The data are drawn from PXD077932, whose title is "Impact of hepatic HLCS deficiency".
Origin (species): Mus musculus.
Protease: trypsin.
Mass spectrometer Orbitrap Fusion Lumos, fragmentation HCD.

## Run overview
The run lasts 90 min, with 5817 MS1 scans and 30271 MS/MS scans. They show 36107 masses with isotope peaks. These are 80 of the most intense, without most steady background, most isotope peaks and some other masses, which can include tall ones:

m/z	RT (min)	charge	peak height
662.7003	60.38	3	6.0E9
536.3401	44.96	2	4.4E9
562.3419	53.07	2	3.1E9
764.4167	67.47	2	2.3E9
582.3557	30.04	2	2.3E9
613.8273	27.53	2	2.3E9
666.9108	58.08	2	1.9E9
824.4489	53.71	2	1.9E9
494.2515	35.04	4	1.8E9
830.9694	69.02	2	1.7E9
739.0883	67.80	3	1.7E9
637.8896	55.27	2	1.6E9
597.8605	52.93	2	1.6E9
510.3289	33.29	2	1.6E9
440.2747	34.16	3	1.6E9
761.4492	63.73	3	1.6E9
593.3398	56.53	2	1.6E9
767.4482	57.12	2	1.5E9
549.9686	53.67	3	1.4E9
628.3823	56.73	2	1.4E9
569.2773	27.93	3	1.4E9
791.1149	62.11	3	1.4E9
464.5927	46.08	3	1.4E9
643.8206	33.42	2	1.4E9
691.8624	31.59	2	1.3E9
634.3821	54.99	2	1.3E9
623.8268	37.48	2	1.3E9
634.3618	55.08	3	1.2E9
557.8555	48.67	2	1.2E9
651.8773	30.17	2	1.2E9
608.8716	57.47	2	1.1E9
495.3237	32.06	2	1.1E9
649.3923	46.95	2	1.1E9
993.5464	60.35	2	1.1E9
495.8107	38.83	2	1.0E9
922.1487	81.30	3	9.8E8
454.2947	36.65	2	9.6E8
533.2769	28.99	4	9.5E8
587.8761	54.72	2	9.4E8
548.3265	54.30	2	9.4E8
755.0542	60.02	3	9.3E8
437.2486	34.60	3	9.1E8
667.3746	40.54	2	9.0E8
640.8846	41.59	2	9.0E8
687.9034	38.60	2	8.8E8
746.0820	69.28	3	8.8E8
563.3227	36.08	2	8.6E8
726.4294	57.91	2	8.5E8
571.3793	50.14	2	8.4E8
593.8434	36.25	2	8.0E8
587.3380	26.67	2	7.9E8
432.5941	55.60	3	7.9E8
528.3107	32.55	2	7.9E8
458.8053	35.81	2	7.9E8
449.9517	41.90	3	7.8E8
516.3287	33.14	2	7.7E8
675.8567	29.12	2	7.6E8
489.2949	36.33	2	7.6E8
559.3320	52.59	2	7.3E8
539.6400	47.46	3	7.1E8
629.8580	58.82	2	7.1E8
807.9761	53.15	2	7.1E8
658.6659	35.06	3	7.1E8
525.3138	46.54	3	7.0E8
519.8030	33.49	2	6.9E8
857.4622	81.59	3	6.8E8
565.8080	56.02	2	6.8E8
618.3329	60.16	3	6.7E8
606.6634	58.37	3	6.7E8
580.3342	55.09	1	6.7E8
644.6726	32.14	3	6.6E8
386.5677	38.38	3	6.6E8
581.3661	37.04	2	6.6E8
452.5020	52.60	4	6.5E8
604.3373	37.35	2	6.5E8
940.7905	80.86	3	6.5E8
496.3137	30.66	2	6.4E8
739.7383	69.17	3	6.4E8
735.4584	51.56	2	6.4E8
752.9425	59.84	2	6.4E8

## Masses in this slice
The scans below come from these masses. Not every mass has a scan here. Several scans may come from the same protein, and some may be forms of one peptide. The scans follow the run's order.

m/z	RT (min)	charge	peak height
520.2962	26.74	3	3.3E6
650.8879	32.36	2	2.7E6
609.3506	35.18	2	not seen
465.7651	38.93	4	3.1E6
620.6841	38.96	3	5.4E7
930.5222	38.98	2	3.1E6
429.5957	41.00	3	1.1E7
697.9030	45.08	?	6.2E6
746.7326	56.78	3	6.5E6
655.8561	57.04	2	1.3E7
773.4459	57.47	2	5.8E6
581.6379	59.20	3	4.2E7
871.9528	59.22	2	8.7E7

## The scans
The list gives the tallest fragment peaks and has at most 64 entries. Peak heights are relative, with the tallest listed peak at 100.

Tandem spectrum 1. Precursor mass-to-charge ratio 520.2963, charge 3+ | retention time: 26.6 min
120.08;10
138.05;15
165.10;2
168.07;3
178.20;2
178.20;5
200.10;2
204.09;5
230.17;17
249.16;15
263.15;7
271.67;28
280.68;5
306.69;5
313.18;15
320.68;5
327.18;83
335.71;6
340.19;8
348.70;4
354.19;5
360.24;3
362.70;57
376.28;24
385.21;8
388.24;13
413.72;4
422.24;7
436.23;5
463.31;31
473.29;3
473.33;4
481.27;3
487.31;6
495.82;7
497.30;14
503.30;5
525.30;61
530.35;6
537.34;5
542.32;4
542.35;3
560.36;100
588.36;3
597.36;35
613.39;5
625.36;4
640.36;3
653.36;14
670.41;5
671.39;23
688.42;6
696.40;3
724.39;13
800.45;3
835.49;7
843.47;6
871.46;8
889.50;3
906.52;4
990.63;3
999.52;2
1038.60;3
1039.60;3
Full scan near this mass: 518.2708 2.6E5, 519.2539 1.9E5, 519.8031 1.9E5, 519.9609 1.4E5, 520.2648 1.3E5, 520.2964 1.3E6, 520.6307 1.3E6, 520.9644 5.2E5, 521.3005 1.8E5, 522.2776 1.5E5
Interpretation: [TMT6plex]-GTHQAFQPSK[TMT6plex] (confidence 99%)
Source protein: Ubiquitin carboxyl-terminal hydrolase 19 (Usp19, Q3UJD6)
Interpreted peaks:
* 120.08 = F immonium
* 200.10 = QA internal
* 230.17 = tag ion
* 263.15 = b3++
* 280.68 = y3++
* 327.18 = b4++
* 335.71 = y4-H2O++
* 354.19 = b5-NH3++
* 360.24 = a2
* 362.70 = b5++
* 376.28 = y1
* 388.24 = b2
* 436.23 = b6++
* 463.31 = y2
* 497.30 = a3
* 525.30 = b3
* 542.35 = y3-H2O
* 560.36 = y3
* 625.36 = a4
* 653.36 = b4
* 670.41 = y4-H2O
* 671.39 = y4-NH3
* 688.42 = y4
* 696.40 = a5
* 724.39 = b5
* 835.49 = y5
* 843.47 = a6
* 871.46 = b6
* 889.50 = y6-NH3
* 906.52 = y6
* 999.52 = b7

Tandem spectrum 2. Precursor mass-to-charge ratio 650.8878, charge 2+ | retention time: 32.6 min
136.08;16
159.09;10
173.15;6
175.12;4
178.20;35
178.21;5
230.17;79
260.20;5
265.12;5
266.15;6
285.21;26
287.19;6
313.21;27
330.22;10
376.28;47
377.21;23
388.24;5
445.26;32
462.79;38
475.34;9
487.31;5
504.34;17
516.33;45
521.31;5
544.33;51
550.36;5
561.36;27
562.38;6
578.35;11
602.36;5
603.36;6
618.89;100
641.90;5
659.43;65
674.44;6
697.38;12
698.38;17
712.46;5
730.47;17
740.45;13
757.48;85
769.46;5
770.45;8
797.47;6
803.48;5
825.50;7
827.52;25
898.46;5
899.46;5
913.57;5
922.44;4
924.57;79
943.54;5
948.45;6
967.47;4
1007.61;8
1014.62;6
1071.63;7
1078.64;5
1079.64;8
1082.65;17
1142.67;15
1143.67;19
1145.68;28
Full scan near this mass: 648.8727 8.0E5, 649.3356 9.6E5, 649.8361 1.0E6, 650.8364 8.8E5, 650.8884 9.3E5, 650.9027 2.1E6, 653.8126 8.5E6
Interpretation: [TMT6plex]-M[Oxidation]PPAPSVK[TMT6plex] (confidence 99%)
Source protein: BAR/IMD domain-containing adapter protein 2-like 1 (Baiap2l1, Q9DBJ3)
Interpreted peaks:
* 230.17 = tag ion
* 266.15 = PPA internal
* 330.22 = y4++
* 376.28 = y1
* 377.21 = b1
* 462.79 = y7++
* 475.34 = y2
* 562.38 = y3
* 578.35 = b4-CH4SO
* 618.89 = precursor-CH4SO++
* 659.43 = y4
* 712.46 = y5-H2O
* 730.47 = y5
* 827.52 = y6
* 924.57 = y7
Looks chimeric with: [TMT6plex]-GTGVPVGQK[TMT6plex] (2+), giving b2 388.24, b3 445.26, y2 504.34, b4 544.33, y3 561.36, b6 740.45, y5 757.48, b7 797.47, y7 913.57, y8 1014.62

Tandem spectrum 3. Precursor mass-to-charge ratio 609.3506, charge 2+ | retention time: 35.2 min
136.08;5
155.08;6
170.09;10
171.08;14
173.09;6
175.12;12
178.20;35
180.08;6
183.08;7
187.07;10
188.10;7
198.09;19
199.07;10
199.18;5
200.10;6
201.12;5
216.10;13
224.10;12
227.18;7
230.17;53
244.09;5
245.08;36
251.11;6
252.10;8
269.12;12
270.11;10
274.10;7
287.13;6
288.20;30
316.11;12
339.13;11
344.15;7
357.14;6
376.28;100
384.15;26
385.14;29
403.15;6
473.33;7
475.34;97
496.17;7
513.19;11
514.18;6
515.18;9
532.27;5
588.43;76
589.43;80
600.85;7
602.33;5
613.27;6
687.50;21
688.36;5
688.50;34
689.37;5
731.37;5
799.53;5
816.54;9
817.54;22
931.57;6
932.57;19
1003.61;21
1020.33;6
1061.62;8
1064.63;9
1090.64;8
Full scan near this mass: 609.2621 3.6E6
Interpretation: QSADEVIVK[TMT6plex] (confidence 99%)
Source protein: Ubiquitin carboxyl-terminal hydrolase 19 (Usp19, Q3UJD6)
Interpreted peaks:
* 187.07 = AD internal
* 188.10 = a2
* 198.09 = b2-H2O
* 199.07 = b2-NH3
* 216.10 = b2
* 230.17 = tag ion
* 245.08 = DE internal
* 269.12 = b3-H2O
* 270.11 = b3-NH3
* 274.10 = SAD internal
* 287.13 = b3
* 316.11 = ADE internal
* 344.15 = DEV internal
* 376.28 = y1
* 384.15 = b4-H2O
* 385.14 = b4-NH3
* 403.15 = SADE internal
* 475.34 = y2
* 513.19 = b5-H2O
* 514.18 = b5-NH3
* 588.43 = y3
* 687.50 = y4
* 816.54 = y5
* 931.57 = y6

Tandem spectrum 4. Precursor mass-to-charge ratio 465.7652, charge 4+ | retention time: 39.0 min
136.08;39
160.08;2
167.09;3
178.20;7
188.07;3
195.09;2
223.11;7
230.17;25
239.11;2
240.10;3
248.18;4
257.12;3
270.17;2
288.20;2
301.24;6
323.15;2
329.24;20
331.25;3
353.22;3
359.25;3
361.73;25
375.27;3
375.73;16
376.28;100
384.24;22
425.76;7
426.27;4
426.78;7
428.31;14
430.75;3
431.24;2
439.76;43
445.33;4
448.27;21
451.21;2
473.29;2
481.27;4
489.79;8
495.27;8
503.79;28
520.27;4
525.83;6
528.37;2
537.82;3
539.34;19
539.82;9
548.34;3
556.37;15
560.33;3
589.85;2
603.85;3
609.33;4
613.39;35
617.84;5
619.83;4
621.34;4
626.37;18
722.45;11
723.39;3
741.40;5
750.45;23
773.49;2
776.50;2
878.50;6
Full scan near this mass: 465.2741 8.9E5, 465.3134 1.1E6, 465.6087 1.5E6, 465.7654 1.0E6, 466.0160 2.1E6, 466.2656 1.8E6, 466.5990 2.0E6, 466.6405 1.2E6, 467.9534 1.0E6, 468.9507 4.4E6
Interpretation: [TMT6plex]-VVQGHQQLDSYK[TMT6plex] (confidence 99%)
Source protein: Ubiquitin-like modifier-activating enzyme 1 (Uba1, Q02053)
Interpreted peaks:
* 136.08 = Y immonium
* 167.09 = GH-CO internal
* 195.09 = GH internal
* 230.17 = tag ion
* 257.12 = QQ internal
* 270.17 = y2++
* 301.24 = a1
* 323.15 = QGH internal
* 329.24 = b1
* 359.25 = y1-NH3
* 375.73 = b5++
* 376.28 = y1
* 428.31 = b2
* 430.75 = b6-H2O++
* 431.24 = b6-NH3++
* 439.76 = b6++
* 451.21 = QGHQ internal
* 495.27 = b7-NH3++
* 503.79 = b7++
* 528.37 = a3
* 539.34 = y2
* 556.37 = b3
* 560.33 = b8++
* 609.33 = b9-NH3++
* 613.39 = b4
* 617.84 = b9++
* 626.37 = y3
* 722.45 = a5
* 723.39 = y4-H2O
* 741.40 = y4
* 750.45 = b5
* 878.50 = b6

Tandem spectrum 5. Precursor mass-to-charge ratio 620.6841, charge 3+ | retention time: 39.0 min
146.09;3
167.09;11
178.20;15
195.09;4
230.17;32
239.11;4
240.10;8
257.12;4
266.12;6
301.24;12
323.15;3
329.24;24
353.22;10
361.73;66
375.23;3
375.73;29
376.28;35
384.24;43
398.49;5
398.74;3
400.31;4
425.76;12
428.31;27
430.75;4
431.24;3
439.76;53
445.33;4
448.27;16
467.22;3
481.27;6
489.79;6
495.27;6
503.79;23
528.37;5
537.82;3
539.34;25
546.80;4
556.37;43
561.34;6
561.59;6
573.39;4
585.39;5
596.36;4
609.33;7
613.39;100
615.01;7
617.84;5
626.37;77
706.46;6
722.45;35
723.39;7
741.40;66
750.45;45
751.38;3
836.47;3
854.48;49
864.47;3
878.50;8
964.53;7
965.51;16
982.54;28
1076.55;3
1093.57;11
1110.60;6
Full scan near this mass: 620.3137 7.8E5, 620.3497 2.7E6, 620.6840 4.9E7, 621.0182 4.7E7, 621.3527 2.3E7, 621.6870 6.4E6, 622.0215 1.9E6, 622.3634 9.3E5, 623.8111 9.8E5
The same neutral mass as scan 4, at another charge and at about the same time. The peaks in common include scan 4's b6, b6++, b7++, b9++, y1, y2, y3 and y4.
Interpretation: [TMT6plex]-VVQGHQQLDSYK[TMT6plex] (confidence 99%)
Source protein: Ubiquitin-like modifier-activating enzyme 1 (Uba1, Q02053)
Interpreted peaks:
* 167.09 = GH-CO internal
* 195.09 = GH internal
* 230.17 = tag ion
* 257.12 = QQ internal
* 266.12 = HQ internal
* 301.24 = a1
* 323.15 = QGH internal
* 329.24 = b1
* 375.73 = b5++
* 376.28 = y1
* 400.31 = a2
* 428.31 = b2
* 430.75 = b6-H2O++
* 431.24 = b6-NH3++
* 439.76 = b6++
* 495.27 = b7-NH3++
* 503.79 = b7++
* 528.37 = a3
* 539.34 = y2
* 546.80 = y7-H2O++
* 556.37 = b3
* 585.39 = a4
* 596.36 = b4-NH3
* 609.33 = b9-NH3++
* 613.39 = b4
* 615.01 = precursor-NH3+++
* 617.84 = b9++
* 626.37 = y3
* 722.45 = a5
* 723.39 = y4-H2O
* 741.40 = y4
* 750.45 = b5
* 836.47 = y5-H2O
* 854.48 = y5
* 878.50 = b6
* 964.53 = y6-H2O
* 965.51 = y6-NH3
* 982.54 = y6
* 1093.57 = y7-NH3
* 1110.60 = y7

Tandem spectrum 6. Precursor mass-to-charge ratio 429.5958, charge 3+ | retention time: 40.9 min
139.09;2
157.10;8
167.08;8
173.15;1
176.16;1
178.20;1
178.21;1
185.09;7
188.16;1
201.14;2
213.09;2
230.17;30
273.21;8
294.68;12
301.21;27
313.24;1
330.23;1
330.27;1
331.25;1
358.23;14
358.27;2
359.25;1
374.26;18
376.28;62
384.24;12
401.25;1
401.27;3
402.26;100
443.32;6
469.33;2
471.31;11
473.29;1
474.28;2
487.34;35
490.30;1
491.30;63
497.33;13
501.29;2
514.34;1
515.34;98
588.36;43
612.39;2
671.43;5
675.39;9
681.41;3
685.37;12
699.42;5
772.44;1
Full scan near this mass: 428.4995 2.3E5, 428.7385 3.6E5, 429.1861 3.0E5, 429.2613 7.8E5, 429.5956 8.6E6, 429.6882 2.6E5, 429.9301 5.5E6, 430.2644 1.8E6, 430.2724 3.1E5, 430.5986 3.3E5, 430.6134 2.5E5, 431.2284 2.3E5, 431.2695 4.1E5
Interpretation: [TMT6plex]-ATLPSPDK[TMT6plex] (confidence 99%)
Source protein: Ubiquitin-like modifier-activating enzyme 1 (Uba1, Q02053)
Interpreted peaks:
* 157.10 = PS-CO internal
* 167.08 = PS-H2O internal
* 185.09 = PS internal
* 213.09 = PD internal
* 230.17 = tag ion
* 273.21 = a1
* 294.68 = y3++
* 301.21 = b1
* 358.27 = y1-H2O
* 359.25 = y1-NH3
* 374.26 = a2
* 376.28 = y1
* 384.24 = b2-H2O
* 402.26 = b2
* 473.29 = y2-H2O
* 474.28 = y2-NH3
* 487.34 = a3
* 491.30 = y2
* 497.33 = b3-H2O
* 515.34 = b3
* 588.36 = y3
* 612.39 = b4
* 671.43 = a5
* 675.39 = y4
* 681.41 = b5-H2O
* 699.42 = b5
* 772.44 = y5

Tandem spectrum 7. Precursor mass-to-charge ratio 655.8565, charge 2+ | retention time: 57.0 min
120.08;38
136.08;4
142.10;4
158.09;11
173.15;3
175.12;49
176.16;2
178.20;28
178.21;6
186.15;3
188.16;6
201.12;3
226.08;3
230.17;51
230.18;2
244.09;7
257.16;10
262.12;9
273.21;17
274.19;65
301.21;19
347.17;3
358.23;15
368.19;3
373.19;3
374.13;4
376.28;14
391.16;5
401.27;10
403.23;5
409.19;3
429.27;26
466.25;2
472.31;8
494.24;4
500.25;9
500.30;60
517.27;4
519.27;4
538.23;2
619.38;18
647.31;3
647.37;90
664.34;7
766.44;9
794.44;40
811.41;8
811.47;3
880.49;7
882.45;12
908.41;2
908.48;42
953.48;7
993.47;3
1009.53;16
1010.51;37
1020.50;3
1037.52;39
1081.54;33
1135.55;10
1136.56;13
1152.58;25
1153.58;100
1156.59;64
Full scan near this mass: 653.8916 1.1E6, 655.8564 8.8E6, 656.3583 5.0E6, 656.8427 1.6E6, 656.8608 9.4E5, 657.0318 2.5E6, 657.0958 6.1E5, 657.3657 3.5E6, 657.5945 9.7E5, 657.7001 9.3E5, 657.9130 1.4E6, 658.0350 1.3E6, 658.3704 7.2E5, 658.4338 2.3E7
Interpretation: [TMT6plex]-AGAAFFNEVR (confidence 99%)
Source protein: Iron-sulfur clusters transporter ABCB7, mitochondrial (Abcb7, Q61102)
Interpreted peaks:
* 120.08 = F immonium
* 158.09 = y1-NH3
* 175.12 = y1
* 226.08 = NE-H2O internal
* 230.17 = tag ion
* 244.09 = NE internal
* 257.16 = y2-NH3
* 262.12 = FN internal
* 273.21 = a1
* 274.19 = y2
* 301.21 = b1
* 347.17 = GAAF internal
* 358.23 = b2
* 391.16 = FNE internal
* 401.27 = a3
* 403.23 = y3
* 409.19 = FFN internal
* 429.27 = b3
* 472.31 = a4
* 500.25 = y4-NH3
* 500.30 = b4
* 517.27 = y4
* 538.23 = FFNE internal
* 619.38 = a5
* 647.31 = y5-NH3
* 647.37 = b5
* 664.34 = y5
* 766.44 = a6
* 794.44 = b6
* 811.41 = y6
* 880.49 = a7
* 882.45 = y7
* 908.48 = b7
* 953.48 = y8
* 993.47 = y9-NH3
* 1009.53 = a8
* 1010.51 = y9
* 1020.50 = b8-NH3
* 1037.52 = b8

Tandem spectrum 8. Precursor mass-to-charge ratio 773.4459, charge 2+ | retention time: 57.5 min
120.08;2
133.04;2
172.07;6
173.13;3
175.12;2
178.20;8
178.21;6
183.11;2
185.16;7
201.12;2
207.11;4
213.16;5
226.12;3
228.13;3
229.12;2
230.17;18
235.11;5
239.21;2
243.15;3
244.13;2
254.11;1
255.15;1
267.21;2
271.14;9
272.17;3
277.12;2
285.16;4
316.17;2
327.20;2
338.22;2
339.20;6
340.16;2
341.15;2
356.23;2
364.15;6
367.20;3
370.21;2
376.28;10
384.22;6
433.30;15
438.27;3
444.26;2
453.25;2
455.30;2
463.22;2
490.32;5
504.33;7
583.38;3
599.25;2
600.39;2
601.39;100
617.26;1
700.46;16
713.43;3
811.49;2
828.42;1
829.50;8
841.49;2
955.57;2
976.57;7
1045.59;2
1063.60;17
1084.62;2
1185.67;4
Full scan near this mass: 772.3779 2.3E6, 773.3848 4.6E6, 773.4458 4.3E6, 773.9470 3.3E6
Interpretation: VLNGVSFEVPAGK[TMT6plex] (confidence 99%)
Source protein: Iron-sulfur clusters transporter ABCB7, mitochondrial (Abcb7, Q61102)
Interpreted peaks:
* 120.08 = F immonium
* 172.07 = NG internal
* 185.16 = a2
* 201.12 = EV-CO internal
* 207.11 = SF-CO internal
* 213.16 = b2
* 226.12 = PAG internal
* 228.13 = LN internal
* 229.12 = EV internal
* 230.17 = tag ion
* 235.11 = SF internal
* 244.13 = GVS internal
* 271.14 = NGV internal
* 277.12 = FE internal
* 285.16 = LNG internal
* 327.20 = b3
* 356.23 = a4
* 364.15 = SFE internal
* 367.20 = b4-NH3
* 376.28 = y1
* 384.22 = b4
* 433.30 = y2
* 463.22 = VSFE internal
* 504.33 = y3
* 583.38 = y4-H2O
* 601.39 = y4
* 700.46 = y5
* 811.49 = y6-H2O
* 828.42 = b8-H2O
* 829.50 = y6
* 976.57 = y7
* 1045.59 = y8-H2O
* 1063.60 = y8

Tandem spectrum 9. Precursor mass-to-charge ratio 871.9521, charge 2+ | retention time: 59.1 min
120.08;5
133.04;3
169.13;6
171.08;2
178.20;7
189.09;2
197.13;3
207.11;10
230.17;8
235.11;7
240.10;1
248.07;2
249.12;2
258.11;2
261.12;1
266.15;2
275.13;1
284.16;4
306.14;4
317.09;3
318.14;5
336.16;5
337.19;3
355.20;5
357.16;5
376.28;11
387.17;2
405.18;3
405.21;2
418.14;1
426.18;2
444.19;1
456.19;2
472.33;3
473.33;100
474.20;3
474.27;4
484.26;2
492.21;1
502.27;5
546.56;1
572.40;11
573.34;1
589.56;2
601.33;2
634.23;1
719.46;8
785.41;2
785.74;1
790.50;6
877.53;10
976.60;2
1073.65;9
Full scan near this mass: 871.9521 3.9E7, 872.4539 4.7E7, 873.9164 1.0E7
Interpretation: SFTSSC[Carbamidomethyl]PVSAFVPK[TMT6plex] (confidence 99%)
Source protein: Oxaloacetate tautomerase FAHD1, mitochondrial (Fahd1, Q8R0F8)
Interpreted peaks:
* 120.08 = F immonium
* 133.04 = C(cam) immonium
* 169.13 = PV-CO internal
* 171.08 = TS-H2O internal
* 189.09 = TS internal
* 197.13 = PV internal
* 207.11 = a2
* 230.17 = tag ion
* 235.11 = b2
* 248.07 = SC[Carbamidomethyl] internal
* 249.12 = FT internal
* 266.15 = PVS-H2O internal
* 284.16 = PVS internal
* 306.14 = SAF internal
* 318.14 = b3-H2O
* 336.16 = b3
* 355.20 = PVSA internal
* 357.16 = C[Carbamidomethyl]PV internal
* 376.28 = y1
* 405.18 = b4-H2O
* 405.21 = VSAF internal
* 444.19 = SC[Carbamidomethyl]PV internal
* 473.33 = y2
* 492.21 = b5-H2O
* 502.27 = PVSAF internal
* 572.40 = y3
* 601.33 = PVSAFV internal
* 719.46 = y4
* 790.50 = y5
* 877.53 = y6
* 976.60 = y7
* 1073.65 = y8

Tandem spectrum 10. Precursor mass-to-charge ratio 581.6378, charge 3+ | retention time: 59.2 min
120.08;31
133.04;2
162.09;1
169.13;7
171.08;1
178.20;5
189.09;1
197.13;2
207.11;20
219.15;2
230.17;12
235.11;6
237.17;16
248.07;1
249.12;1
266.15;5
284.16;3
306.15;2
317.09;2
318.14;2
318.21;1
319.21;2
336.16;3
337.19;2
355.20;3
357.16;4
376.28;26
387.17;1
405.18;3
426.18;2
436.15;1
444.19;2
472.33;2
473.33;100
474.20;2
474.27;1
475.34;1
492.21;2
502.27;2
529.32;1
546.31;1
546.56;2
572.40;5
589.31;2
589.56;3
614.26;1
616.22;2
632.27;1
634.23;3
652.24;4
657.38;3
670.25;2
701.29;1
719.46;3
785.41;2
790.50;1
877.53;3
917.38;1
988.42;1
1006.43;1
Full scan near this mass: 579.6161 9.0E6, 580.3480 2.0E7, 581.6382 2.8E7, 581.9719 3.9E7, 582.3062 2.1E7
Same neutral mass as scan 9, in a different charge state and at about the same time. Shared peaks include that scan's b2, b3, y1, y2, y3, y4, y5 and y6.
Interpretation: SFTSSC[Carbamidomethyl]PVSAFVPK[TMT6plex] (confidence 99%)
Source protein: Oxaloacetate tautomerase FAHD1, mitochondrial (Fahd1, Q8R0F8)
Interpreted peaks:
* 120.08 = F immonium
* 133.04 = C(cam) immonium
* 169.13 = PV-CO internal
* 171.08 = TS-H2O internal
* 189.09 = TS internal
* 197.13 = PV internal
* 207.11 = a2
* 230.17 = tag ion
* 235.11 = b2
* 237.17 = y2++
* 248.07 = SC[Carbamidomethyl] internal
* 249.12 = FT internal
* 266.15 = PVS-H2O internal
* 284.16 = PVS internal
* 306.15 = SAF internal
* 318.14 = b3-H2O
* 336.16 = b3
* 355.20 = PVSA internal
* 357.16 = C[Carbamidomethyl]PV internal
* 376.28 = y1
* 405.18 = b4-H2O
* 436.15 = TSSC[Carbamidomethyl] internal
* 444.19 = SC[Carbamidomethyl]PV internal
* 473.33 = y2
* 492.21 = b5-H2O
* 502.27 = PVSAF internal
* 572.40 = y3
* 652.24 = b6-H2O
* 670.25 = b6
* 719.46 = y4
* 790.50 = y5
* 877.53 = y6
* 1006.43 = b10-H2O

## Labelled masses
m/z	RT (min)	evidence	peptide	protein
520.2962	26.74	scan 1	[TMT6plex]-GTHQAFQPSK[TMT6plex]	Usp19
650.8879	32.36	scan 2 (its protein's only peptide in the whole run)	[TMT6plex]-M[Oxidation]PPAPSVK[TMT6plex]	Baiap2l1 (rests on one peptide)
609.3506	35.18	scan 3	QSADEVIVK[TMT6plex]	Usp19
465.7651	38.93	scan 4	[TMT6plex]-VVQGHQQLDSYK[TMT6plex]	Uba1
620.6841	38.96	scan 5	[TMT6plex]-VVQGHQQLDSYK[TMT6plex]	Uba1
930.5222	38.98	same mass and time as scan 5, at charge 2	[TMT6plex]-VVQGHQQLDSYK[TMT6plex]	Uba1
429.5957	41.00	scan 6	[TMT6plex]-ATLPSPDK[TMT6plex]	Uba1
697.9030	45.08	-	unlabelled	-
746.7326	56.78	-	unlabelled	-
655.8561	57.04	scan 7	[TMT6plex]-AGAAFFNEVR	Abcb7
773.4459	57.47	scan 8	VLNGVSFEVPAGK[TMT6plex]	Abcb7
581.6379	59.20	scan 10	SFTSSC[Carbamidomethyl]PVSAFVPK[TMT6plex]	Fahd1
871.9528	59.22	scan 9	SFTSSC[Carbamidomethyl]PVSAFVPK[TMT6plex]	Fahd1

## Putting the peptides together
- Scans 1 and 3: 2 peptides of Ubiquitin carboxyl-terminal hydrolase 19 (Usp19, Q3UJD6). These scans cover residues 60-68 and 602-611 of its 1360 residues.
- Scans 4, 5 and 6: 2 peptides of Ubiquitin-like modifier-activating enzyme 1 (Uba1, Q02053). These scans cover residues 831-838 and 912-923 of its 1058 residues.
- Scans 7 and 8: 2 peptides of Iron-sulfur clusters transporter ABCB7, mitochondrial (Abcb7, Q61102). These scans cover residues 201-210 and 487-499 of its 752 residues.